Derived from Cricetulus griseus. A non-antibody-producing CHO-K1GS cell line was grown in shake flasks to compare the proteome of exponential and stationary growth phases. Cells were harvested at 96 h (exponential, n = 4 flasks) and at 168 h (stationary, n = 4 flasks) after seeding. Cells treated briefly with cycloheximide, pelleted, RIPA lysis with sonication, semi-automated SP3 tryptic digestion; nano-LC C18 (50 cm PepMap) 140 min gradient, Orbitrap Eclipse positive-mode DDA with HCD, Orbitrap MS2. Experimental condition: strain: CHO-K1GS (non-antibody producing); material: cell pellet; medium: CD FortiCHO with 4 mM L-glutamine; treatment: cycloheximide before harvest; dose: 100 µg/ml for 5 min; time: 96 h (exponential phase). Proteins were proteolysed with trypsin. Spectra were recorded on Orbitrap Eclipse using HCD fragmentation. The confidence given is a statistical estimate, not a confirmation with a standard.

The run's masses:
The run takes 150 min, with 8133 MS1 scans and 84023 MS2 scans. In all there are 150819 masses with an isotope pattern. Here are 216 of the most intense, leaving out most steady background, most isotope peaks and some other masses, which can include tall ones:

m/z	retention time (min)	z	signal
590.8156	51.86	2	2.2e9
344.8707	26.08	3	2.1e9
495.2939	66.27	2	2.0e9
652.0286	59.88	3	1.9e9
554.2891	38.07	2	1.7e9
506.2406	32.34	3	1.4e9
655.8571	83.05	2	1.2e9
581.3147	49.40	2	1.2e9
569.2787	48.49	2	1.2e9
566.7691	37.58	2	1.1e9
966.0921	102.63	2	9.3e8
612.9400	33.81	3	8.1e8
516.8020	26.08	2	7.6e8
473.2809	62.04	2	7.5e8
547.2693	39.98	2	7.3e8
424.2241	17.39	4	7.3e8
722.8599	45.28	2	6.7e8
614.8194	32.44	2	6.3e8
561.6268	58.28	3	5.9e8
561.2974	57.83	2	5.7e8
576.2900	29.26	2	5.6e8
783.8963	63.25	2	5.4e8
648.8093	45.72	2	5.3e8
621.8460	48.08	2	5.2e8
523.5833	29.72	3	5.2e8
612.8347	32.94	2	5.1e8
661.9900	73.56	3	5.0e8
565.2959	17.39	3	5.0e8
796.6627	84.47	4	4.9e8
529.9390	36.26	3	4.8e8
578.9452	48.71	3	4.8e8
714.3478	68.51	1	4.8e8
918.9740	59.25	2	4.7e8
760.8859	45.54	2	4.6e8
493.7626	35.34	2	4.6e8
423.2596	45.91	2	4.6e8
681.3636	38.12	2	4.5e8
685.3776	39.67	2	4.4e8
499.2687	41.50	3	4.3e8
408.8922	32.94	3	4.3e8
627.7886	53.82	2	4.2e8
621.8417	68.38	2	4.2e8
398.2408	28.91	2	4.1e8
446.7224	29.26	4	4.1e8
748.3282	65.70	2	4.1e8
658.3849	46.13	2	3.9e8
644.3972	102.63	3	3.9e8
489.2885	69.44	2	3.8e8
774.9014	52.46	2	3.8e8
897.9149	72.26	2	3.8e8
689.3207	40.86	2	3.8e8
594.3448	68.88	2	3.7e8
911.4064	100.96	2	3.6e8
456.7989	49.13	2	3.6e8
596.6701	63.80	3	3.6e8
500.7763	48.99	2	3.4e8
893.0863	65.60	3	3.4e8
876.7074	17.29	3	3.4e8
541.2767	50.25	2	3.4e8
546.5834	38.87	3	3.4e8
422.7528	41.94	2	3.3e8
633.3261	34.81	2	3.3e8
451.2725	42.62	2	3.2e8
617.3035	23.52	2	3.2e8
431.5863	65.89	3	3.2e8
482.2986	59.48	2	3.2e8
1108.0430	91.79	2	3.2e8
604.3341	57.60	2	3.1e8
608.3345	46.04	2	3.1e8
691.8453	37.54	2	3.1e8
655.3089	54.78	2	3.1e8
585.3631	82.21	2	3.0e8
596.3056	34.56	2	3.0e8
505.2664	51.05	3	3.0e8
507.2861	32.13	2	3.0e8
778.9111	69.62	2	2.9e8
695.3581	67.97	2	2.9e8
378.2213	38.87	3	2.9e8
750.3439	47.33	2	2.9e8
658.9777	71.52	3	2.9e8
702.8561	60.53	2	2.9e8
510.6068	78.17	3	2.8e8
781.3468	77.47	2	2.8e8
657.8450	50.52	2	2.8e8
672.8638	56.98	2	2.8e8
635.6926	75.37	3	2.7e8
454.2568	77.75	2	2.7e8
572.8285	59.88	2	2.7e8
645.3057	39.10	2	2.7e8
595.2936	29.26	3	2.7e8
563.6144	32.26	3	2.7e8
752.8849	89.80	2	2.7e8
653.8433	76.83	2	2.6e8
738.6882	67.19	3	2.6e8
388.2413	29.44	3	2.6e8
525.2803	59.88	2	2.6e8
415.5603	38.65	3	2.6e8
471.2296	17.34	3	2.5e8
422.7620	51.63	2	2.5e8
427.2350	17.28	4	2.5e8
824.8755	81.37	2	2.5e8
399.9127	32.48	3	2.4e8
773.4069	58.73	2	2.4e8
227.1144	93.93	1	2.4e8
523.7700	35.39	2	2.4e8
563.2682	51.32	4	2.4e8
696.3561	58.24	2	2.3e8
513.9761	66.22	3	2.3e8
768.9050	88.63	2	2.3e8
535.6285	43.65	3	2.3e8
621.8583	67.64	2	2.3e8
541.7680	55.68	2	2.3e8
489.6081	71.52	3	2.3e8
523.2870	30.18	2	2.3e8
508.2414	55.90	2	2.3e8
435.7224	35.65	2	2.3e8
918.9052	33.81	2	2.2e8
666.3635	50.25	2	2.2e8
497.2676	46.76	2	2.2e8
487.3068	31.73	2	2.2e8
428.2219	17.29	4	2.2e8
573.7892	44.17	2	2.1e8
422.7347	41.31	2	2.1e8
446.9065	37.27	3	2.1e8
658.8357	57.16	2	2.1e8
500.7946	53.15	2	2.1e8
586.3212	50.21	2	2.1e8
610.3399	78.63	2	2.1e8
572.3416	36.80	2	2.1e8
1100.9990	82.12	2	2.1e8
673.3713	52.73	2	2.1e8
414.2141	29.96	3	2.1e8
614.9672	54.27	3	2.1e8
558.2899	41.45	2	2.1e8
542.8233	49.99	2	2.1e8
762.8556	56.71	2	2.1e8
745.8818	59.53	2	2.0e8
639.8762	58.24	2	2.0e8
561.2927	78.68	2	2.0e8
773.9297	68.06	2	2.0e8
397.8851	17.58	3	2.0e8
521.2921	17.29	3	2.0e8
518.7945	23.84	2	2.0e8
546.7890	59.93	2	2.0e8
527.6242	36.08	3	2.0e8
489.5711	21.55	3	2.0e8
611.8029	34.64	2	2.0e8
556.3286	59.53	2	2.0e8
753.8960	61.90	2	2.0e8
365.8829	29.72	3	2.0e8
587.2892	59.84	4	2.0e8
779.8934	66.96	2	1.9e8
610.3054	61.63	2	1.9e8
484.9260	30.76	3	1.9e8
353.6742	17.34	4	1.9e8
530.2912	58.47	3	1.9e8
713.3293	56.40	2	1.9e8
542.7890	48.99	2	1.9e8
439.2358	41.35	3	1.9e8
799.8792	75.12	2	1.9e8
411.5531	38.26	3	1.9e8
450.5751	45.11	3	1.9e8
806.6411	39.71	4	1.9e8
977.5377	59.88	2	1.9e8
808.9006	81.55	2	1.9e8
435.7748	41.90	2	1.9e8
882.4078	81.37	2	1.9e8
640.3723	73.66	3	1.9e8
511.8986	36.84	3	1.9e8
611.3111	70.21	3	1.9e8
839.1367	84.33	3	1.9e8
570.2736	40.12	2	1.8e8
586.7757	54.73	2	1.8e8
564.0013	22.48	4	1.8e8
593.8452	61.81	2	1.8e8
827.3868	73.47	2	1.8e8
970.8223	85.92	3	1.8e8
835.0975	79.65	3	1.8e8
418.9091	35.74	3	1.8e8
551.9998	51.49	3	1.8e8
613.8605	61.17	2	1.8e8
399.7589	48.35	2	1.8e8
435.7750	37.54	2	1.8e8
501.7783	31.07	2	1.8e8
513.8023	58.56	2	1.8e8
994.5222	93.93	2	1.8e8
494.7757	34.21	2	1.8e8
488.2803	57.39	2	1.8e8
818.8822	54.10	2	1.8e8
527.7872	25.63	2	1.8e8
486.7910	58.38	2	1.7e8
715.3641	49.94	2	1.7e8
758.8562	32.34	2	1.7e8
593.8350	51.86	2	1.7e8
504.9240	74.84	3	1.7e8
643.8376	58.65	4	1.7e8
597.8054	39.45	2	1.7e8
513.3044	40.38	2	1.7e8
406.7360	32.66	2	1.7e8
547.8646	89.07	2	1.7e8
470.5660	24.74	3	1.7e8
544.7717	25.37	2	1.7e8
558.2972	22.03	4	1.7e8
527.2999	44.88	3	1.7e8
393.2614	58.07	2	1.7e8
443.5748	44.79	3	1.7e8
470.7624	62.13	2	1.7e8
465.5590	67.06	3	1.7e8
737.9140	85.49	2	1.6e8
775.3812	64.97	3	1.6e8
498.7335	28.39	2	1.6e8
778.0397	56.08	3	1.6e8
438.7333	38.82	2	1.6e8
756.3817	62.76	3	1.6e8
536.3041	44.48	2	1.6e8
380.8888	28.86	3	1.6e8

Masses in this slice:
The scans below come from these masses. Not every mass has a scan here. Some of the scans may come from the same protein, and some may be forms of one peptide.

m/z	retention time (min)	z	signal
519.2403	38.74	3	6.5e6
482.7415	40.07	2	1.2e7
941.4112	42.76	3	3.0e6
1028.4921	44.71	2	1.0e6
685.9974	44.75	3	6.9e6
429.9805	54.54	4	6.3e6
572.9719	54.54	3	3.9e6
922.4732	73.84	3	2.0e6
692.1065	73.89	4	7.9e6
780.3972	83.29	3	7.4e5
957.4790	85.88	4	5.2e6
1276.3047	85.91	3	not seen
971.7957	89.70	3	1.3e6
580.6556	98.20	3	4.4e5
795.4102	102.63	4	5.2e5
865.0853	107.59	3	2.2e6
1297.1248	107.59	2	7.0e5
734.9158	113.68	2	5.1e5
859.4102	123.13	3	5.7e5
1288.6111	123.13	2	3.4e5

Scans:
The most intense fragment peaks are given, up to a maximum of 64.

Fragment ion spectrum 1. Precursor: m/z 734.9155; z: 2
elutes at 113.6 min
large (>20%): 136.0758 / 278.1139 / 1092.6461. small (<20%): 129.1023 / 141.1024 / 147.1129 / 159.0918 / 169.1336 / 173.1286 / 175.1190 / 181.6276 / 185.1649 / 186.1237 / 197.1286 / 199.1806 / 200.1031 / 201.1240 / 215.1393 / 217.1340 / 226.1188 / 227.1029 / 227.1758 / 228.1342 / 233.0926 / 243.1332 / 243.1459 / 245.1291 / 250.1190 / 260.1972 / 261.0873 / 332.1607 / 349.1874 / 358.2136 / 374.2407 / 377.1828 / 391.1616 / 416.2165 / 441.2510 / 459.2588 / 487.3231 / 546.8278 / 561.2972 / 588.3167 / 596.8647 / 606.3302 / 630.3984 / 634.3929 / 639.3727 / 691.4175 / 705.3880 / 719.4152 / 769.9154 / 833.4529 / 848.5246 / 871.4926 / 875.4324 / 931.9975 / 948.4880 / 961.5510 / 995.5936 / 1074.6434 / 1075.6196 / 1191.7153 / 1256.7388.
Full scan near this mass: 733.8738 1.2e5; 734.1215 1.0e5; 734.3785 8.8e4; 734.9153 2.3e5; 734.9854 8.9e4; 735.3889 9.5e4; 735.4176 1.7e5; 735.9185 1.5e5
Interpreted peaks: 136.0758: imm. Y, 169.1336: VP-28 internal, 197.1286: VP internal, 215.1393: LT internal, 217.1340: PF-28 internal, 228.1342: IN internal, 243.1459: NK internal, 245.1291: PF internal, 250.1190: a2, 260.1972: y2, 261.0873: b2-17, 278.1139: b2, 349.1874: a3, 358.2136: PFL internal, 374.2407: y3, 377.1828: b3, 459.2588: PFLT internal, 487.3231: y4, 546.8278: y9^2, 606.3302: PFLTF internal, 634.3929: y5, 719.4152: PFLTFI internal, 848.5246: y7, 995.5936: y8, 1074.6434: y9-18, 1075.6196: y9-17, 1092.6461: y9, 1191.7153: y10
Call: YNVPFLTFINKL
Conf.: almost certain
Alternative assignments: n/a
From: Elongation factor G, mitochondrial (Gfm1, G3I518)

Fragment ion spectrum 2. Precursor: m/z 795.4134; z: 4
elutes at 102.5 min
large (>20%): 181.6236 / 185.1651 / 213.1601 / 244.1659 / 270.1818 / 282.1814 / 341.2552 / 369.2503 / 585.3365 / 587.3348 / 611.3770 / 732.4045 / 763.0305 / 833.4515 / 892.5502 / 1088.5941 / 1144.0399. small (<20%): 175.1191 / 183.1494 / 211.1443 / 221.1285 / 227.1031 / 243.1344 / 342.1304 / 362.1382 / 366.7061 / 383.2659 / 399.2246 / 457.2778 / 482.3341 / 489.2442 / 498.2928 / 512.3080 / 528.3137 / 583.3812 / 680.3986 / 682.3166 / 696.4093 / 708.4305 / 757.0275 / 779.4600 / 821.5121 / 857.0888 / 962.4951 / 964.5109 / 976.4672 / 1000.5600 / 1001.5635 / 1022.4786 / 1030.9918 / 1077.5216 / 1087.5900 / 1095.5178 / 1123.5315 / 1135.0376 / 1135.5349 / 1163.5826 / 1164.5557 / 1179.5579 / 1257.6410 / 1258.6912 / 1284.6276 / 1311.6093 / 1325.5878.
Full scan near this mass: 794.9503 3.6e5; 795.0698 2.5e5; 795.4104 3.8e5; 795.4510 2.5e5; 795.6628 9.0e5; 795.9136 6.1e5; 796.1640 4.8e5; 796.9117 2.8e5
Interpreted peaks: 183.1494: PL-28 internal, 185.1651: a2, 211.1443: PL internal, 213.1601: b2, 227.1031: EP internal, 243.1344: LE internal, 244.1659: y2, 270.1818: b3, 282.1814: PLA internal, 341.2552: a4, 342.1304: PED internal, 366.7061: y7^2, 369.2503: b4, 383.2659: IGVL internal, 399.2246: GVLE internal, 457.2778: y4, 482.3341: b5, 528.3137: y5, 583.3812: a6, 585.3365: y6, 611.3770: b6, 708.4305: b7, 732.4045: y7, 763.0305: y20^3, 821.5121: b8, 833.4515: y8, 892.5502: b9, 962.4951: y9, 1022.4786: y18-17^2, 1030.9918: y18^2, 1077.5216: y10, 1095.5178: y19^2, 1135.0376: y20-18^2, 1135.5349: y20-17^2, 1144.0399: y20^2, 1164.5557: y11, 1179.5579: y21^2, 1284.6276: y23^2
Call: VIGVLEPLAPEDYTKLEFSDETFGANVPK
Conf.: almost certain
Alternative assignments: n/a
From: Elongation factor G, mitochondrial (Gfm1, G3I518)

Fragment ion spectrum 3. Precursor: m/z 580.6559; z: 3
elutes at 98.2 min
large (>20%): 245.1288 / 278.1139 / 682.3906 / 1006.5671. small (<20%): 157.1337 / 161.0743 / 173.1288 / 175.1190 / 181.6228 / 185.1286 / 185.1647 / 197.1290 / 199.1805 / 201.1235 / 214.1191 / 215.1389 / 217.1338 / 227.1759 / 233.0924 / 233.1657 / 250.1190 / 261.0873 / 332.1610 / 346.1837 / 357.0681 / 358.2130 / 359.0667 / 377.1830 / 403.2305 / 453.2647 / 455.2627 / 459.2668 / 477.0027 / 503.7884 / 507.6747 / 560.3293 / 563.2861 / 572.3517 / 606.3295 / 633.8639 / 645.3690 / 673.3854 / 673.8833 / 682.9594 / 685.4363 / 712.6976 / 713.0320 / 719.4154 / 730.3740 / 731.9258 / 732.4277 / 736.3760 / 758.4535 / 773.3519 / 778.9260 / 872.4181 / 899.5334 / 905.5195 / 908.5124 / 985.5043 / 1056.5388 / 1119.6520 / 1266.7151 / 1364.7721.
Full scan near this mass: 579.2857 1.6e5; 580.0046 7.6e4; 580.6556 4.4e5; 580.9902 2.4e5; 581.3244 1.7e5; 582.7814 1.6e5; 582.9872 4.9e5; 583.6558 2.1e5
Against scan 1, the neutral mass is about 271.13 Da heavier. Recurring here: that scan's b2 and b3. Moved by the same mass: scan 1's y3 to 645.3690 (y5 here), y4 to 758.4535 (y6 here), y5 to 905.5195 (y7 here), y7 to 1119.6520 (y9 here), y8 to 1266.7151 (y10 here).
Interpreted peaks: 175.1190: y1, 197.1290: VP internal, 214.1191: NV internal, 215.1389: LT internal, 217.1338: PF-28 internal, 245.1288: PF internal, 250.1190: a2, 261.0873: b2-17, 278.1139: b2, 358.2130: PFL internal, 377.1830: b3, 403.2305: y3, 453.2647: y7^2, 455.2627: y11^3, 503.7884: y8^2, 560.3293: y9^2, 606.3295: PFLTF internal, 633.8639: y10^2, 645.3690: y5, 673.3854: y11-18^2, 673.8833: y11-17^2, 682.3906: y11^2, 719.4154: PFLTFI internal, 731.9258: y12^2, 732.4277: y12^2 M+1, 758.4535: y6, 905.5195: y7, 1006.5671: y8, 1119.6520: y9, 1266.7151: y10
Call: YNVPFLTFINKLDR
Conf.: almost certain
Alternative assignments: n/a
From: Elongation factor G, mitochondrial (Gfm1, G3I518)

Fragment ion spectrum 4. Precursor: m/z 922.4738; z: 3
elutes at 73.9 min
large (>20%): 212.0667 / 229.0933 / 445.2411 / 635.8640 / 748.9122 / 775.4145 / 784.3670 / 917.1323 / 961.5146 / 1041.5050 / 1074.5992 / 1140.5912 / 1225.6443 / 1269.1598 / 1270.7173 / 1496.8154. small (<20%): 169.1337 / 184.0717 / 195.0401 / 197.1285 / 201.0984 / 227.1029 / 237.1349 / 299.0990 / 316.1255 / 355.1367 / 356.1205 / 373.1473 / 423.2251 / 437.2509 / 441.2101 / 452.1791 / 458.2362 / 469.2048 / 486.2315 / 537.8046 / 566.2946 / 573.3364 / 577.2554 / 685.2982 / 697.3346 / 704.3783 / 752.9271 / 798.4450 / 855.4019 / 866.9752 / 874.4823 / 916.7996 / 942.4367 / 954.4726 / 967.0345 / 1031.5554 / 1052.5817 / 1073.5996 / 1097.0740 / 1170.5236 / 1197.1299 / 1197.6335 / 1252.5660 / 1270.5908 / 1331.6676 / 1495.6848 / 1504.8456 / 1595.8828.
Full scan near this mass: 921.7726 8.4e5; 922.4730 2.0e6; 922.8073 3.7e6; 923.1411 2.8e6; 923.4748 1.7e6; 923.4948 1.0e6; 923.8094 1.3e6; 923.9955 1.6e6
Interpreted peaks: 169.1337: VP-28 internal, 197.1285: VP internal, 201.0984: a2, 212.0667: b2-17, 227.1029: PE internal, 229.0933: b2, 237.1349: HV internal, 299.0990: b3-17, 316.1255: b3, 355.1367: b4-18, 356.1205: b4-17, 373.1473: b4, 423.2251: VPEP internal, 437.2509: SIHV internal, 445.2411: y4, 458.2362: a5, 469.2048: b5-17, 486.2315: b5, 537.8046: y10^2, 573.3364: y5, 577.2554: b11-17^2, 635.8640: y12^2, 704.3783: y6, 748.9122: y14^2, 775.4145: y7, 798.4450: y15^2, 866.9752: y16^2, 874.4823: y8, 916.7996: precursor-17^3, 917.1323: precursor-17^3 M+1, 961.5146: y9, 967.0345: y18^2, 1031.5554: y19^2, 1074.5992: y10, 1097.0740: y20^2, 1140.5912: y21^2, 1170.5236: b11, 1197.1299: y22^2, 1197.6335: y22^2 M+1, 1225.6443: y23^2, 1252.5660: b12-17, 1269.1598: y24^2, 1270.7173: y12, 1495.6848: b14, 1496.8154: y14, 1595.8828: y15
Call: NNSGLSMESIHVPEPVISVAMKPSNK
Conf.: almost certain
Alternative assignments: n/a
From: Elongation factor G, mitochondrial (Gfm1, G3I518)

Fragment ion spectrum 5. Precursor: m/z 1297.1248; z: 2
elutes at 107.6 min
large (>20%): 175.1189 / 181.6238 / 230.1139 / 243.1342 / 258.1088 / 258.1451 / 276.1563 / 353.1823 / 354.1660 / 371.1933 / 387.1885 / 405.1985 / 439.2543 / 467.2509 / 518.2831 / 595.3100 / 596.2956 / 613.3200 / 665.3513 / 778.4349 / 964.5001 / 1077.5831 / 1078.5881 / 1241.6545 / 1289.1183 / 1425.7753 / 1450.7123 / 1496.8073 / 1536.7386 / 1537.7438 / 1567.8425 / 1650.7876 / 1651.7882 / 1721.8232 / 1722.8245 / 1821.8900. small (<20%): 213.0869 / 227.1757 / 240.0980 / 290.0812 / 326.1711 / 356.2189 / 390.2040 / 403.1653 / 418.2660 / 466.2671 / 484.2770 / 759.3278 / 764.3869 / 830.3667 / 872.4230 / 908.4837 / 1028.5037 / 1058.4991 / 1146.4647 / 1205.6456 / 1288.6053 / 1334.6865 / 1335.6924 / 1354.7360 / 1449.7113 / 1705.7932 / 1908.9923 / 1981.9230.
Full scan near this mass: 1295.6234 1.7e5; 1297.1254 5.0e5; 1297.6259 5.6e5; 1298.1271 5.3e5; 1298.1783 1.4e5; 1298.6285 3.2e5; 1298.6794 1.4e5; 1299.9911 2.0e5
Interpreted peaks: 227.1757: LI internal, 230.1139: a2, 240.0980: b2-18, 243.1342: EL internal, 258.1088: b2, 258.1451: y2-18, 276.1563: y2, 290.0812: EC[Carbamidomethyl] internal, 353.1823: b3-18, 354.1660: b3-17, 356.2189: ELI internal, 371.1933: b3, 387.1885: y3-18, 390.2040: ELF internal, 403.1653: IEC[Carbamidomethyl] internal, 405.1985: y3, 466.2671: b4-18, 467.2509: b4-17, 484.2770: b4, 518.2831: y4, 595.3100: b5-18, 596.2956: b5-17, 613.3200: b5, 665.3513: y5, 778.4349: y6, 872.4230: b7, 964.5001: y8, 1077.5831: y9, 1078.5881: y9 M+1, 1205.6456: y10, 1288.6053: precursor-17^2, 1289.1183: precursor-17^2 M+1, 1334.6865: y11, 1335.6924: y11 M+1, 1449.7113: y12, 1450.7123: y12 M+1, 1536.7386: y13, 1537.7438: y13 M+1, 1650.7876: y14, 1721.8232: y15
Call: QELIEC[Carbamidomethyl]VANSDEQLGELFLEEK
Conf.: almost certain
Alternative assignments: n/a
From: Elongation factor G, mitochondrial (Gfm1, G3I518)

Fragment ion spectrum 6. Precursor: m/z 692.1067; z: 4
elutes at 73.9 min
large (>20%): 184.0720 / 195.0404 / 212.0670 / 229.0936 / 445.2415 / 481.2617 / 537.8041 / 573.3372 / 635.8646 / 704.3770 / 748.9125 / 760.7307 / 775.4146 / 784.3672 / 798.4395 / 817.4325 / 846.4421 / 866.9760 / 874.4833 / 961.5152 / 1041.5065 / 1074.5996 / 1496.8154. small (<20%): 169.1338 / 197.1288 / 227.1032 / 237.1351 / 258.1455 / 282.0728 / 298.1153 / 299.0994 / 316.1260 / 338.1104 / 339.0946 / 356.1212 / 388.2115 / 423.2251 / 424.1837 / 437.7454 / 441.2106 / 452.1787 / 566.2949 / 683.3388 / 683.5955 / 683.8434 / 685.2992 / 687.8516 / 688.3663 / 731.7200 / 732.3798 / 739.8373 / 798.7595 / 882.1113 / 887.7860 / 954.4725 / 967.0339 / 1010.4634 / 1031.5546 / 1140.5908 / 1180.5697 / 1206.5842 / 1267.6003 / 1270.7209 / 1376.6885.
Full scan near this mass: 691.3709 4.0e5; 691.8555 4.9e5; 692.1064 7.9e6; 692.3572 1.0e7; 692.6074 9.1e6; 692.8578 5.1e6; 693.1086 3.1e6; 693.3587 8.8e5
Same neutral mass as scan 4, at another charge and at about the same time. Shared peaks include scan 4's y12^2, y14, y14^2, y15^2, y16^2, y18^2, y19^2 and y21^2.
Interpreted peaks: 169.1338: VP-28 internal, 197.1288: VP internal, 212.0670: b2-17, 227.1032: PE internal, 229.0936: b2, 237.1351: HV internal, 258.1455: SGL internal, 298.1153: b3-18, 299.0994: b3-17, 316.1260: b3, 356.1212: b4-17, 388.2115: y7^2, 423.2251: VPEP internal, 437.7454: y8^2, 445.2415: y4, 481.2617: y9^2, 537.8041: y10^2, 573.3372: y5, 635.8646: y12^2, 687.8516: precursor-17^4, 704.3770: y6, 731.7200: y20^3, 739.8373: b14-17^2, 748.9125: y14^2, 760.7307: y21^3, 775.4146: y7, 798.4395: y15^2, 817.4325: y23^3, 846.4421: y24^3, 866.9760: y16^2, 874.4833: y8, 961.5152: y9, 967.0339: y18^2, 1031.5546: y19^2, 1074.5996: y10, 1140.5908: y21^2, 1270.7209: y12, 1496.8154: y14
Call: NNSGLSMESIHVPEPVISVAMKPSNK
Conf.: almost certain
Alternative assignments: n/a
From: Elongation factor G, mitochondrial (Gfm1, G3I518)

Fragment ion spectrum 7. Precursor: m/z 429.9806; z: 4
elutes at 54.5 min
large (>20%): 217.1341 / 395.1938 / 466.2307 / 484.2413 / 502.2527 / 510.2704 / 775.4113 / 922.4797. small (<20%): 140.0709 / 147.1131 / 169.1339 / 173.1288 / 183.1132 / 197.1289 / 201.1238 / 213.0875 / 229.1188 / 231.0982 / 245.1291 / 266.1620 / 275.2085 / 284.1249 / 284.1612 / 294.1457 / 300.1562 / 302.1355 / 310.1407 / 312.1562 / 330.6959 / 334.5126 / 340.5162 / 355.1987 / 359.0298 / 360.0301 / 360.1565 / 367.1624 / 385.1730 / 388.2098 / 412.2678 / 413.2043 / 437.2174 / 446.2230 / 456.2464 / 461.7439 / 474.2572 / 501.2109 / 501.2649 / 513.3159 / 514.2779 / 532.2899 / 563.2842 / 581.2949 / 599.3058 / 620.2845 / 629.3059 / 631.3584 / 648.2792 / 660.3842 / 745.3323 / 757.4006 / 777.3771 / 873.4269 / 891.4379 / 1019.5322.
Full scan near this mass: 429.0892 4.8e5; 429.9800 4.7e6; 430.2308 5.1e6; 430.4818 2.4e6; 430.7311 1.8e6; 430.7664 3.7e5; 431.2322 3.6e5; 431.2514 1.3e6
Interpreted peaks: 147.1131: y1, 169.1339: PV-28 internal, 173.1288: TV-28 internal, 183.1132: TV-18 internal, 197.1289: PV internal, 201.1238: TV internal, 213.0875: b2-18, 217.1341: PF-28 internal, 231.0982: b2, 245.1291: PF internal, 266.1620: HK internal, 275.2085: y2, 312.1562: b3-18, 330.6959: y5^2, 340.5162: y8^3, 360.1565: PFD internal, 388.2098: y6^2, 412.2678: y3, 413.2043: b4-18, 461.7439: y7^2, 474.2572: a5, 484.2413: b5-18, 501.2109: DFTH internal, 501.2649: y8-18^2, 502.2527: b5, 510.2704: y8^2, 513.3159: y4, 514.2779: FTHK internal, 581.2949: b6-18, 599.3058: b6, 660.3842: y5, 745.3323: PFDFTH internal, 757.4006: y6-18, 775.4113: y6, 922.4797: y7, 1019.5322: y8
Call: ETVTAPVPFDFTHKK
Conf.: almost certain
Alternative assignments: n/a
From: Elongation factor G, mitochondrial (Gfm1, G3I518)

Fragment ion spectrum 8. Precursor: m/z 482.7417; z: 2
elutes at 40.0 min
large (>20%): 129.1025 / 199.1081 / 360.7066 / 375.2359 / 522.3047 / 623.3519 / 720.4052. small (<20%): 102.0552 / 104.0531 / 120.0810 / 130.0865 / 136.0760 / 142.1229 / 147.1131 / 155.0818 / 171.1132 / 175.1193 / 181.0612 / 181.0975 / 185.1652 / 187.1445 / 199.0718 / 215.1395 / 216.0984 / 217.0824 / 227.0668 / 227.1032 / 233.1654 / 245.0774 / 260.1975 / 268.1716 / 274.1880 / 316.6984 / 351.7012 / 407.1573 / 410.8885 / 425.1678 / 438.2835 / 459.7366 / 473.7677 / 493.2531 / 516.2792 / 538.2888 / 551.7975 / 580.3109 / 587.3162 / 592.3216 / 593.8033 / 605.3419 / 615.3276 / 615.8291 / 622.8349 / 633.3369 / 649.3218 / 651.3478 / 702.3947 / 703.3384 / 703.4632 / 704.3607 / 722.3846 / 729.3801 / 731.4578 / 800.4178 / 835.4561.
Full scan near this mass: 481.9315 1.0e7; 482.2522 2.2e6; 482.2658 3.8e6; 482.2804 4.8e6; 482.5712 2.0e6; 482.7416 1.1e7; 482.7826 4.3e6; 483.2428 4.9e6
Interpreted peaks: 102.0552: a1, 120.0810: imm. F, 171.1132: PT-28 internal, 175.1193: y1, 181.0975: PT-18 internal, 199.1081: PT internal, 217.0824: a2, 227.0668: b2-18, 245.0774: b2, 274.1880: y2, 351.7012: y6-18^2, 360.7066: y6^2, 375.2359: y3, 425.1678: b4-18, 522.3047: y4, 605.3419: y5-18, 623.3519: y5, 702.3947: y6-18, 720.4052: y6
Call: EDPTFTVR
Conf.: almost certain
Alternative assignments: n/a
From: Elongation factor G, mitochondrial (Gfm1, G3I518)
Probable co-eluting peptide: MQGSLEAHVNGFR, 3+, precursor 482.57. Ions: 493.2531: y4, 592.3216: y5, 729.3801: y6, 800.4178: y7

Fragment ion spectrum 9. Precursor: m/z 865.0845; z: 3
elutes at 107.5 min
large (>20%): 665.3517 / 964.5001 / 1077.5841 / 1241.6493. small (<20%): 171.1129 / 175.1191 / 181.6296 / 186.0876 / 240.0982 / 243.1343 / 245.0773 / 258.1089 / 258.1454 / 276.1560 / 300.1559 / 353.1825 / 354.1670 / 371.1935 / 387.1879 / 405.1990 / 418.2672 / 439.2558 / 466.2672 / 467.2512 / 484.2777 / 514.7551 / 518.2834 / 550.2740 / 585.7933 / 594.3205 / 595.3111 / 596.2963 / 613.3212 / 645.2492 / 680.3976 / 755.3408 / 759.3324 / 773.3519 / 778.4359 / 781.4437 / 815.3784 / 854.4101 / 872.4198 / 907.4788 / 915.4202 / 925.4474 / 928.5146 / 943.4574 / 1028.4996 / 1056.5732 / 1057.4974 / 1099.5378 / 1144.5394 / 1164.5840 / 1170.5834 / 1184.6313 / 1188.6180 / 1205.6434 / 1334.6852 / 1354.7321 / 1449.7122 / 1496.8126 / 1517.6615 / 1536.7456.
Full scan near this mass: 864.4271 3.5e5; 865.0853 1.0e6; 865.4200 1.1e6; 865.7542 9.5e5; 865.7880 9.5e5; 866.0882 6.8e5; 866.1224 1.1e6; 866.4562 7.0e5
Same neutral mass as scan 5, in a different charge state and at about the same time. Shared peaks include scan 5's y5, y6, y8, y9, y10, y11, y12 and y13.
Interpreted peaks: 171.1129: VA internal, 186.0876: AN internal, 240.0982: b2-18, 243.1343: EL internal, 245.0773: DE internal, 258.1089: b2, 258.1454: y2-18, 276.1560: y2, 300.1559: LGE internal, 353.1825: b3-18, 354.1670: b3-17, 371.1935: b3, 387.1879: y3-18, 405.1990: y3, 466.2672: b4-18, 467.2512: b4-17, 484.2777: b4, 518.2834: y4, 594.3205: y10-18^2, 595.3111: b5-18, 596.2963: b5-17, 613.3212: b5, 665.3517: y5, 755.3408: b6-18, 773.3519: b6, 778.4359: y6, 854.4101: b7-18, 872.4198: b7, 907.4788: y7, 925.4474: b8-18, 943.4574: b8, 964.5001: y8, 1057.4974: b9, 1077.5841: y9, 1144.5394: b10, 1188.6180: y10-17, 1205.6434: y10, 1334.6852: y11, 1449.7122: y12, 1536.7456: y13
Call: QELIEC[Carbamidomethyl]VANSDEQLGELFLEEK
Conf.: almost certain
Alternative assignments: n/a
From: Elongation factor G, mitochondrial (Gfm1, G3I518)

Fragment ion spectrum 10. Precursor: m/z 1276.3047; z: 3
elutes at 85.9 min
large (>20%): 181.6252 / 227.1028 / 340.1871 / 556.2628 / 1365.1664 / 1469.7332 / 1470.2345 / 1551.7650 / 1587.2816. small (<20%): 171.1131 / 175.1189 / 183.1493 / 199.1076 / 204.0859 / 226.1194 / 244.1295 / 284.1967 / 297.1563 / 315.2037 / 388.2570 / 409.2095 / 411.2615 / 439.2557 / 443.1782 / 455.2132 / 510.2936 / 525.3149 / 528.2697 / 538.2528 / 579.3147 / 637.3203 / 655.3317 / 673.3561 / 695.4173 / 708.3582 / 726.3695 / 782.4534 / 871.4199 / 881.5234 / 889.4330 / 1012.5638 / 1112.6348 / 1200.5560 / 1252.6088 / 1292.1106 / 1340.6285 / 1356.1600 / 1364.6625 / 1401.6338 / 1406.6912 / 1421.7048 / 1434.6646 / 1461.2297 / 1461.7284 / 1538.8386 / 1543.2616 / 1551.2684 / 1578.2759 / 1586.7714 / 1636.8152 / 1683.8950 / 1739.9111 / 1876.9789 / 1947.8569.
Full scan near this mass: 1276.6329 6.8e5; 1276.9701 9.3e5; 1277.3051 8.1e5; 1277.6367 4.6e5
Interpreted peaks: 226.1194: GSV-18 internal, 244.1295: GSV internal, 284.1967: LVA internal, 297.1563: PQA internal, 340.1871: PEL internal, 388.2570: y3, 439.2557: PELV internal, 443.1782: b4, 510.2936: PELVA internal, 525.3149: y4, 528.2697: a5, 538.2528: b5-18, 556.2628: b5, 637.3203: b6-18, 655.3317: b6, 673.3561: PELVAY internal, 695.4173: y6, 708.3582: b7-18, 726.3695: b7, 782.4534: y7, 871.4199: b8-18, 881.5234: y8, 889.4330: b8, 1012.5638: y9, 1356.1600: y27-17^2, 1364.6625: y27^2, 1461.2297: y29-17^2, 1461.7284: y29-17^2 M+1, 1469.7332: y29^2, 1538.8386: y15, 1551.2684: y30^2, 1551.7650: b15-18, 1578.2759: y31-17^2, 1586.7714: y31^2, 1587.2816: y31^2 M+1, 1739.9111: y18, 1876.9789: y19
Call: DTPELVAYPLPQASSSYMHGGSPSGSVVMVSGLHQLK
Conf.: highly likely
Alternative assignments: n/a
From: Heterogeneous nuclear ribonucleoprotein L-like isoform X3 (Hnrnpll, A0A9J7GE43)

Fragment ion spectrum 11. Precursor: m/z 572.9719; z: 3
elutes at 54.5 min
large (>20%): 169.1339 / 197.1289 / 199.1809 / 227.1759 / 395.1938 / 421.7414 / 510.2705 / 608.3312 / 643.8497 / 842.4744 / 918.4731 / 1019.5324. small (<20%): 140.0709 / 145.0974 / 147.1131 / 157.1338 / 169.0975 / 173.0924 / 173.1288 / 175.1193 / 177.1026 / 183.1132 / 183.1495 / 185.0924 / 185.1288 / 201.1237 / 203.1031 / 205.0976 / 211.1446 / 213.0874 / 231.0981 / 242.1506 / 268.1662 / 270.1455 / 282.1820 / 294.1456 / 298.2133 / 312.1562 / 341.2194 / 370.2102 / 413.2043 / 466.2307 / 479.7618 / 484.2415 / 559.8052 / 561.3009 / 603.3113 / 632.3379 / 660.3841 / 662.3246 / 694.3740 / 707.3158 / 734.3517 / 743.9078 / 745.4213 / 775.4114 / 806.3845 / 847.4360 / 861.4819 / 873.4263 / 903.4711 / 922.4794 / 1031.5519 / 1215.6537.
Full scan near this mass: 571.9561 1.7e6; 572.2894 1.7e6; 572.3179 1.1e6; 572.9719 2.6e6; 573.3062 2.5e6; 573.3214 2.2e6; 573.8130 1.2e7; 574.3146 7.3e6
Same neutral mass as scan 7, in a different charge state and at about the same time. Recurring here: that scan's b2, y1, y5, y6, y7, y8 and y8^2.
Interpreted peaks: 147.1131: y1, 203.1031: a2, 213.0874: b2-18, 231.0981: b2, 268.1662: APV internal, 270.1455: TAP internal, 312.1562: b3-18, 413.2043: b4-18, 484.2415: b5-18, 510.2705: y8^2, 559.8052: y9^2, 608.3312: y10^2, 643.8497: y11^2, 660.3841: y5, 694.3740: y12^2, 743.9078: y13^2, 775.4114: y6, 922.4794: y7, 1019.5324: y8, 1215.6537: y10
Call: ETVTAPVPFDFTHKK
Conf.: almost certain
Alternative assignments: n/a
From: Elongation factor G, mitochondrial (Gfm1, G3I518)

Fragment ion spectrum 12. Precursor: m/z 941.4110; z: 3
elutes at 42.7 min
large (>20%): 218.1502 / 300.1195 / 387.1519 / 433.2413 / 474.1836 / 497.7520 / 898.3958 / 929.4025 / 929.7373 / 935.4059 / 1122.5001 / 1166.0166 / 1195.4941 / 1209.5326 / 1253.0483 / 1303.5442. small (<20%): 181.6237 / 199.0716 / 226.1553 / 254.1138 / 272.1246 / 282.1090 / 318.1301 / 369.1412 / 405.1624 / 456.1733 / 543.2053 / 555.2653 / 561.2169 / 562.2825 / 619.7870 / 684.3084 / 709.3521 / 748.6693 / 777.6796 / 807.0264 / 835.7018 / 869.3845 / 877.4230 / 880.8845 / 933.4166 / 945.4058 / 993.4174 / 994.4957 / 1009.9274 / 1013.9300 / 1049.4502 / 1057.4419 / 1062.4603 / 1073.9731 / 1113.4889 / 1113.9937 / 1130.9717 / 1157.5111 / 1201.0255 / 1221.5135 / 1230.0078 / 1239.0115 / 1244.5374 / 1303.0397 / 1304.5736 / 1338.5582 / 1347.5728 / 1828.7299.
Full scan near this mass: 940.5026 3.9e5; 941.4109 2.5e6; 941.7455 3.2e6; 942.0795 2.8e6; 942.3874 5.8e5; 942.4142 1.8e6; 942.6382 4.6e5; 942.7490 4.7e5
Interpreted peaks: 199.0716: b2-18, 218.1502: y2, 226.1553: PK internal, 254.1138: SSP-18 internal, 272.1246: SSP internal, 300.1195: b3-18, 318.1301: b3, 387.1519: b4-18, 405.1624: b4, 433.2413: y4, 474.1836: b5-18, 497.7520: y8^2, 555.2653: y9^2, 561.2169: b6-18, 562.2825: y5, 619.7870: y10^2, 684.3084: y11^2, 709.3521: y6, 835.7018: y21^3, 869.3845: y22^3, 880.8845: y14^2, 898.3958: y23^3, 933.4166: b9, 935.4059: precursor-18^3, 945.4058: y15^2, 994.4957: y8, 1009.9274: y16^2, 1057.4419: b18^2, 1062.4603: b10, 1073.9731: y17^2, 1113.4889: y18-18^2, 1113.9937: y18-17^2, 1122.5001: y18^2, 1130.9717: b19^2, 1157.5111: y19-17^2, 1166.0166: y19^2, 1195.4941: b20^2, 1201.0255: y20-17^2, 1209.5326: y20^2, 1230.0078: b21-18^2, 1239.0115: b21^2, 1244.5374: y21-17^2, 1253.0483: y21^2, 1303.0397: b22^2, 1303.5442: b22^2 M+1, 1338.5582: b23^2, 1828.7299: b16
Call: [Acetyl]-SSTSSSPKEETYEEEDREFESQAK
Conf.: almost certain
Alternative assignments: n/a
From: Heterogeneous nuclear ribonucleoprotein L-like isoform X3 (Hnrnpll, A0A9J7GE43)

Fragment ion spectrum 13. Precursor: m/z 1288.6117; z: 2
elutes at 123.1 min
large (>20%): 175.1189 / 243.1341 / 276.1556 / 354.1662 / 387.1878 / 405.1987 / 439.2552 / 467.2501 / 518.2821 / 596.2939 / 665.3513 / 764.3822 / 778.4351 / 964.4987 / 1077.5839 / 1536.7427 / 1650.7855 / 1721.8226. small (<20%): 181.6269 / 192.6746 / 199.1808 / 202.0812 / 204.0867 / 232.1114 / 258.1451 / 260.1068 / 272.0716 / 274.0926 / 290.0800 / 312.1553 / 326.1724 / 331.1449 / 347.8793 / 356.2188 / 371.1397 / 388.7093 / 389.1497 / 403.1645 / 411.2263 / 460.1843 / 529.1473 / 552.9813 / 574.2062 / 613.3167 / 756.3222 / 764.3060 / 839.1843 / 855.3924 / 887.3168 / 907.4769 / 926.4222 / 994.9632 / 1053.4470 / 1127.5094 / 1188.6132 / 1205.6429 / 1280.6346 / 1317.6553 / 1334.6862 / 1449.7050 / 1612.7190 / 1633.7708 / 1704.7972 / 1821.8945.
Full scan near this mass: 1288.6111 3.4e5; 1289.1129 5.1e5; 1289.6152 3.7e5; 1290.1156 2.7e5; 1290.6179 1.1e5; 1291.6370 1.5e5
Against scan 9, this peptide measures about 17.02 Da lighter. Shared peaks include that scan's y6, y7, y8, y9, y10, y11, y12 and y13. Moved by the same mass: scan 9's b3 to 354.1662, b4 to 467.2501, b5 to 596.2939, b6 to 756.3222, b7 to 855.3924.
Interpreted peaks: 202.0812: NS internal, 232.1114: C[Carbamidomethyl]V-28 internal, 243.1341: EL internal, 258.1451: y2-18, 260.1068: C[Carbamidomethyl]V internal, 272.0716: EC[Carbamidomethyl]-18 internal, 276.1556: y2, 290.0800: EC[Carbamidomethyl] internal, 326.1724: a3, 331.1449: C[Carbamidomethyl]VA internal, 354.1662: b3, 356.2188: ELI internal, 371.1397: EC[Carbamidomethyl]V-18 internal, 387.1878: y3-18, 389.1497: EC[Carbamidomethyl]V internal, 403.1645: IEC[Carbamidomethyl] internal, 405.1987: y3, 439.2552: a4, 460.1843: EC[Carbamidomethyl]VA internal, 467.2501: b4, 518.2821: y4, 596.2939: b5, 665.3513: y5, 756.3222: b6, 778.4351: y6, 855.3924: b7, 907.4769: y7, 926.4222: b8, 964.4987: y8, 1077.5839: y9, 1127.5094: b10, 1188.6132: y10-17, 1205.6429: y10, 1317.6553: y11-17, 1334.6862: y11, 1449.7050: y12, 1536.7427: y13, 1612.7190: b14, 1633.7708: y14-17, 1650.7855: y14, 1704.7972: y15-17, 1721.8226: y15
Call: [Gln->pyro-Glu]-QELIEC[Carbamidomethyl]VANSDEQLGELFLEEK
Conf.: almost certain
Alternative assignments: n/a
From: Elongation factor G, mitochondrial (Gfm1, G3I518)

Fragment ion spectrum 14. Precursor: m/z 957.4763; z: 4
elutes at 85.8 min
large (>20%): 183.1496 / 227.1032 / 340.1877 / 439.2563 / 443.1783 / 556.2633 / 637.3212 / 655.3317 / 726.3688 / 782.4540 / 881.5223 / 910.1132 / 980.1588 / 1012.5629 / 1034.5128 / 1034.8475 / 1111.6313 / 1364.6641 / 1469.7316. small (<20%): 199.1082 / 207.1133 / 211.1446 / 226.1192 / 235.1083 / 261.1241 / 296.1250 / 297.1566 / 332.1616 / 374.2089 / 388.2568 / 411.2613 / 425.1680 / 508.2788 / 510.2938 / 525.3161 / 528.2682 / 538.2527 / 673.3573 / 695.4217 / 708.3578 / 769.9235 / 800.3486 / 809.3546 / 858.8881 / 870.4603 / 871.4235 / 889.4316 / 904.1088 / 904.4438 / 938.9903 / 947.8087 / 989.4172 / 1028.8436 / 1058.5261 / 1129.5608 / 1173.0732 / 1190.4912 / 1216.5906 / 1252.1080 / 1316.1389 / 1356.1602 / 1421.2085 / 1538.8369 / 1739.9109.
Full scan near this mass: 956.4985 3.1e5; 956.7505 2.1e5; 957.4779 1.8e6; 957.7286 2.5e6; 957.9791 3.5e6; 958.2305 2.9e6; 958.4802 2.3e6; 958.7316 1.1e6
The same neutral mass as scan 10, in a different charge state and at about the same time. Shared peaks include that scan's y6, y7, y8, y9, y15, y18, y27^2 and y29^2.
Interpreted peaks: 183.1496: PL-28 internal, 199.1082: TP internal, 207.1133: AY-28 internal, 211.1446: PL internal, 226.1192: PQ internal, 227.1032: PE internal, 235.1083: AY internal, 261.1241: YP internal, 296.1250: b3-18, 297.1566: PQA internal, 332.1616: AYP internal, 340.1877: PEL internal, 374.2089: YPL internal, 388.2568: y3, 425.1680: b4-18, 439.2563: PELV internal, 443.1783: b4, 510.2938: PELVA internal, 525.3161: y4, 528.2682: a5, 538.2527: b5-18, 556.2633: b5, 637.3212: b6-18, 655.3317: b6, 673.3573: PELVAY internal, 695.4217: y6, 708.3578: b7-18, 726.3688: b7, 769.9235: y15^2, 782.4540: y7, 870.4603: y18^2, 871.4235: b8-18, 881.5223: y8, 889.4316: b8, 910.1132: y27^3, 938.9903: y19^2, 947.8087: y28^3, 980.1588: y29^3, 1012.5629: y9, 1034.5128: y30^3, 1034.8475: y30^3 M+1, 1111.6313: y10, 1129.5608: y22^2, 1173.0732: y23^2, 1216.5906: y24^2, 1252.1080: y25^2, 1316.1389: y26^2, 1356.1602: y27-17^2, 1364.6641: y27^2, 1421.2085: y28^2, 1469.7316: y29^2, 1538.8369: y15, 1739.9109: y18
Call: DTPELVAYPLPQASSSYMHGGSPSGSVVMVSGLHQLK
Conf.: almost certain
Alternative assignments: n/a
From: Heterogeneous nuclear ribonucleoprotein L-like isoform X3 (Hnrnpll, A0A9J7GE43)

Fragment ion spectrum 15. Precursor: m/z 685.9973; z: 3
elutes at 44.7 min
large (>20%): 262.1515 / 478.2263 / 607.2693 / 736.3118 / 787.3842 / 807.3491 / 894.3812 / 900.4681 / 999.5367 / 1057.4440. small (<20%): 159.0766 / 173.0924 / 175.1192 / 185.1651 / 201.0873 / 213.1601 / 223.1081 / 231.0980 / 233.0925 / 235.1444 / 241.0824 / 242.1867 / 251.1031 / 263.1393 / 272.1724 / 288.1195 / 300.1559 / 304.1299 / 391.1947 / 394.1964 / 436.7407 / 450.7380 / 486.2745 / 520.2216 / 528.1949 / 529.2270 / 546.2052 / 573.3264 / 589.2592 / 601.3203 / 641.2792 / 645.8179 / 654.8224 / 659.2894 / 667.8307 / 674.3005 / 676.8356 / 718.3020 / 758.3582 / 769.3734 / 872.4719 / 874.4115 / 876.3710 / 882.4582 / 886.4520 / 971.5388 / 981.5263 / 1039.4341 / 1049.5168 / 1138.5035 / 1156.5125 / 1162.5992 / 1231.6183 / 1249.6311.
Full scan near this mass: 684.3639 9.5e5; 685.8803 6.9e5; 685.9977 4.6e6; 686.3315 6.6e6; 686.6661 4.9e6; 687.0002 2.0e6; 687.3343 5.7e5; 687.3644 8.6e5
Interpreted peaks: 159.0766: SA internal, 173.0924: AE-28 internal, 175.1192: y1, 185.1651: IV-28 internal, 201.0873: AE internal, 213.1601: IV internal, 223.1081: YS-28 internal, 231.0980: TE internal, 233.0925: YS-18 internal, 235.1444: VY-28 internal, 242.1867: b2, 251.1031: YS internal, 262.1515: y2, 263.1393: VY internal, 288.1195: SAE internal, 300.1559: GEI internal, 391.1947: y3, 394.1964: b7^2, 450.7380: b8^2, 478.2263: y4, 520.2216: y9-18^2, 529.2270: y9^2, 573.3264: a5, 589.2592: y5-18, 601.3203: b5, 607.2693: y5, 718.3020: y6-18, 736.3118: y6, 769.3734: b7-18, 787.3842: b7, 807.3491: y7, 872.4719: a8, 876.3710: y8-18, 882.4582: b8-18, 894.3812: y8, 900.4681: b8, 971.5388: a9, 981.5263: b9-18, 999.5367: b9, 1039.4341: y9-18, 1057.4440: y9, 1138.5035: y10-18, 1156.5125: y10, 1162.5992: b10, 1231.6183: b11-18, 1249.6311: b11
Call: LKTEEGEIVYSAEESESR
Conf.: almost certain
Alternative assignments: n/a
From: Heterogeneous nuclear ribonucleoprotein L-like isoform X3 (Hnrnpll, A0A9J7GE43)

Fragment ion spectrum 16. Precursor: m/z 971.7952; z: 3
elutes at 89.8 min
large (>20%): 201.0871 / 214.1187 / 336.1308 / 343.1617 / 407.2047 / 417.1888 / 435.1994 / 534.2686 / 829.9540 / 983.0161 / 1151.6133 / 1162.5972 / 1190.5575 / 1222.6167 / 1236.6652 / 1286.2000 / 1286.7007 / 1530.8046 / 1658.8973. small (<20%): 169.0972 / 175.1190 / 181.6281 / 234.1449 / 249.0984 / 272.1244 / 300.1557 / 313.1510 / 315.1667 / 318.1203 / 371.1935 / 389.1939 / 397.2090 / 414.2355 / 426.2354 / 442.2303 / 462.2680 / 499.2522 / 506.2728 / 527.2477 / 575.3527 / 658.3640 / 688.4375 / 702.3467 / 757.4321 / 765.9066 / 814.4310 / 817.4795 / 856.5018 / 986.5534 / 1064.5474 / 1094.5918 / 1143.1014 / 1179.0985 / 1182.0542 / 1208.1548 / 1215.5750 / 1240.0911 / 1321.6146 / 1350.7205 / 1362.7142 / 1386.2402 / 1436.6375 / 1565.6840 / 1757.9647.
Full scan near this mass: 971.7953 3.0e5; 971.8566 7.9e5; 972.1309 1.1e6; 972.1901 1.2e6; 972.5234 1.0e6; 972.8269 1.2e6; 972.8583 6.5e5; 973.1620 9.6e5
Interpreted peaks: 234.1449: y2, 249.0984: b2, 313.1510: PSQ internal, 318.1203: b3-18, 336.1308: b3, 407.2047: a4, 417.1888: b4-18, 426.2354: PSQI internal, 435.1994: b4, 506.2728: a5, 534.2686: b5, 702.3467: PSQIFE internal, 1182.0542: y21-17^2, 1190.5575: y21^2, 1240.0911: y22^2, 1321.6146: y12, 1436.6375: y13, 1565.6840: y14
Call: [Gln->pyro-Glu]-QHSVVPSQIFELEDGTSSYKDFAMSK
Conf.: highly likely
Alternative assignments: n/a
From: Heterogeneous nuclear ribonucleoprotein L-like isoform X3 (Hnrnpll, A0A9J7GE43)
Probable co-eluting peptide: AAAEVGINSETIVKPASISEEELLSSIR, 3+, precursor 971.86. Ions: 175.1190: y1, 214.1187: b3, 343.1617: b4, 442.2303: b5, 462.2680: y4, 499.2522: b6, 575.3527: y5, 688.4375: y6, 817.4795: y7, 1162.5972: y10, 1362.7142: y12, 1530.8046: y14, 1658.8973: y15, 1757.9647: y16

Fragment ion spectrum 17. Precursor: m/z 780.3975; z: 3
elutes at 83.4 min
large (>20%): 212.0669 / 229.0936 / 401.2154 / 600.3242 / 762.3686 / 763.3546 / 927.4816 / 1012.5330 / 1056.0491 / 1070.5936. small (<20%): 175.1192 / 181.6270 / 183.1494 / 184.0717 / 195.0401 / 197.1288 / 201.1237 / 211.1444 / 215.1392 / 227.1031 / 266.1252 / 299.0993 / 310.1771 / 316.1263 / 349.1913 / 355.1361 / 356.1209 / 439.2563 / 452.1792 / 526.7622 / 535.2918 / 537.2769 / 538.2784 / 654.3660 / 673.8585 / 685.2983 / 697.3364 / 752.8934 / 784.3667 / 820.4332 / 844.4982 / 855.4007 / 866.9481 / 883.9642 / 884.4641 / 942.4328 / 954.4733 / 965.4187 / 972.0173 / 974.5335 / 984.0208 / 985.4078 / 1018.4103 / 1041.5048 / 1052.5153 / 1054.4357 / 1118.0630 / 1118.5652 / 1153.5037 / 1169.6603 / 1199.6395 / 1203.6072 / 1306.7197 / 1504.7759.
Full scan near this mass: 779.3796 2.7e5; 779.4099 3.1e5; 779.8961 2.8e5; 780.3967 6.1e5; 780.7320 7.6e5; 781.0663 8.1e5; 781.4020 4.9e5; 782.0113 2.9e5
Relative to scan 6, this peptide measures about 426.23 Da lighter. Shared peaks include scan 6's b2 and b3. Shifted by that mass, divided by the ion's charge: that scan's y7 to 349.1913 (y3 here), y9 to 535.2918 (y5 here), y12 to 844.4982 (y8 here), y14 to 1070.5936 (y10 here), y21^2 to 927.4816 (y17^2 here).
Interpreted peaks: 197.1288: VP internal, 201.1237: LS internal, 212.0669: b2-17, 227.1031: PE internal, 229.0936: b2, 299.0993: b3-17, 316.1263: b3, 349.1913: y3, 355.1361: b4-18, 356.1209: b4-17, 439.2563: EPVI internal, 535.2918: y5, 844.4982: y8, 883.9642: y16^2, 884.4641: y16^2 M+1, 927.4816: y17^2, 984.0208: y18^2, 1012.5330: y19^2, 1056.0491: y20^2, 1070.5936: y10, 1153.5037: b11-17, 1169.6603: y11, 1306.7197: y12
Call: NNSGLSMESIHVPEPVISVAMK
Conf.: almost certain
Alternative assignments: n/a
From: Elongation factor G, mitochondrial (Gfm1, G3I518)

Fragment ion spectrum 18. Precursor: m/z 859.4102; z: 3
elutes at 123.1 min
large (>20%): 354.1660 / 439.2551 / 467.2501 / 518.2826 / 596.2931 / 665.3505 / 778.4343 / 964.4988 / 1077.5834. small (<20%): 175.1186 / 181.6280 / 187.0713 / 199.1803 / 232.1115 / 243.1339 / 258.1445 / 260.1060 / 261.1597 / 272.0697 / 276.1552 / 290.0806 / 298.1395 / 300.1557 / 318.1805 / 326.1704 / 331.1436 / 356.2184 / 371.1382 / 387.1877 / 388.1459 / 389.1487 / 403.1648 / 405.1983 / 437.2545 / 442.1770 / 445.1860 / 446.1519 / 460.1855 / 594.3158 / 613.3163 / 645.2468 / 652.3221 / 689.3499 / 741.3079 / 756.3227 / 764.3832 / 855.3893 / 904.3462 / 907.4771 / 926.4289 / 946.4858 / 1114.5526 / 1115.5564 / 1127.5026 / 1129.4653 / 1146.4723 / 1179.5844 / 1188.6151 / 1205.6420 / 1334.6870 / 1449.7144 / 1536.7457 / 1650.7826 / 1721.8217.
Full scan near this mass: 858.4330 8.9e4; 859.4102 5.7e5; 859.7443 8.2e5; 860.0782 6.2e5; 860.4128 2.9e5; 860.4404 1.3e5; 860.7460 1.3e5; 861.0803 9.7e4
The same neutral mass as scan 13, in a different charge state and at about the same time. Recurring here: that scan's y8, y9, y10, y11, y12, y13, y14 and y15.
Interpreted peaks: 187.0713: GE internal, 232.1115: C[Carbamidomethyl]V-28 internal, 243.1339: EL internal, 258.1445: y2-18, 260.1060: C[Carbamidomethyl]V internal, 261.1597: LF internal, 272.0697: EC[Carbamidomethyl]-18 internal, 276.1552: y2, 290.0806: EC[Carbamidomethyl] internal, 300.1557: LGE internal, 326.1704: a3, 331.1436: C[Carbamidomethyl]VA internal, 354.1660: b3, 356.2184: ELI internal, 371.1382: EC[Carbamidomethyl]V-18 internal, 387.1877: y3-18, 388.1459: ANSD internal, 389.1487: EC[Carbamidomethyl]V internal, 403.1648: IEC[Carbamidomethyl] internal, 405.1983: y3, 439.2551: a4, 445.1860: C[Carbamidomethyl]VAN internal, 446.1519: NSDE internal, 460.1855: EC[Carbamidomethyl]VA internal, 467.2501: b4, 518.2826: y4, 594.3158: y10-18^2, 596.2931: b5, 665.3505: y5, 756.3227: b6, 778.4343: y6, 855.3893: b7, 907.4771: y7, 926.4289: b8, 946.4858: y8-18, 964.4988: y8, 1077.5834: y9, 1127.5026: b10, 1188.6151: y10-17, 1205.6420: y10, 1334.6870: y11, 1449.7144: y12, 1536.7457: y13, 1650.7826: y14, 1721.8217: y15
Call: [Gln->pyro-Glu]-QELIEC[Carbamidomethyl]VANSDEQLGELFLEEK
Conf.: almost certain
Alternative assignments: n/a
From: Elongation factor G, mitochondrial (Gfm1, G3I518)

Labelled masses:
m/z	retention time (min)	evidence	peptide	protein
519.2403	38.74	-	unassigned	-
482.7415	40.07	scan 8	EDPTFTVR	Gfm1
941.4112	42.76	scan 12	[Acetyl]-SSTSSSPKEETYEEEDREFESQAK	Hnrnpll
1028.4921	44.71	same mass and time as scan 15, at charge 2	LKTEEGEIVYSAEESESR	Hnrnpll
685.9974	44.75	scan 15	LKTEEGEIVYSAEESESR	Hnrnpll
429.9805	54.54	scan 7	ETVTAPVPFDFTHKK	Gfm1
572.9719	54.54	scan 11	ETVTAPVPFDFTHKK	Gfm1
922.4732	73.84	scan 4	NNSGLSMESIHVPEPVISVAMKPSNK	Gfm1
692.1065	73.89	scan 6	NNSGLSMESIHVPEPVISVAMKPSNK	Gfm1
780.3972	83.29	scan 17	NNSGLSMESIHVPEPVISVAMK	Gfm1
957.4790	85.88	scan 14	DTPELVAYPLPQASSSYMHGGSPSGSVVMVSGLHQLK	Hnrnpll
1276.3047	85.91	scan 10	DTPELVAYPLPQASSSYMHGGSPSGSVVMVSGLHQLK	Hnrnpll
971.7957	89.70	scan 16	[Gln->pyro-Glu]-QHSVVPSQIFELEDGTSSYKDFAMSK	Hnrnpll
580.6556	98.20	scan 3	YNVPFLTFINKLDR	Gfm1
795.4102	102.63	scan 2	VIGVLEPLAPEDYTKLEFSDETFGANVPK	Gfm1
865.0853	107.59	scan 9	QELIEC[Carbamidomethyl]VANSDEQLGELFLEEK	Gfm1
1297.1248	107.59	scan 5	QELIEC[Carbamidomethyl]VANSDEQLGELFLEEK	Gfm1
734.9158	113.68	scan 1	YNVPFLTFINKL	Gfm1
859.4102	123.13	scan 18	[Gln->pyro-Glu]-QELIEC[Carbamidomethyl]VANSDEQLGELFLEEK	Gfm1
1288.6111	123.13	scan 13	[Gln->pyro-Glu]-QELIEC[Carbamidomethyl]VANSDEQLGELFLEEK	Gfm1

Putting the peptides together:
- Scans 1, 2, 3, 4, 5, 6, 7, 8, 9, 11, 13, 17 and 18: 8 peptides of Elongation factor G, mitochondrial (Gfm1, G3I518). These scans cover residues 166-179, 252-273, 435-460, 476-483, 527-541 and 552-580 of its 751 residues.
- Scans 10, 12, 14, 15 and 16: 4 peptides of Heterogeneous nuclear ribonucleoprotein L-like isoform X3 (Hnrnpll, A0A9J7GE43). These scans cover residues 2-25, 27-44, 367-403 and 466-491 of its 599 residues.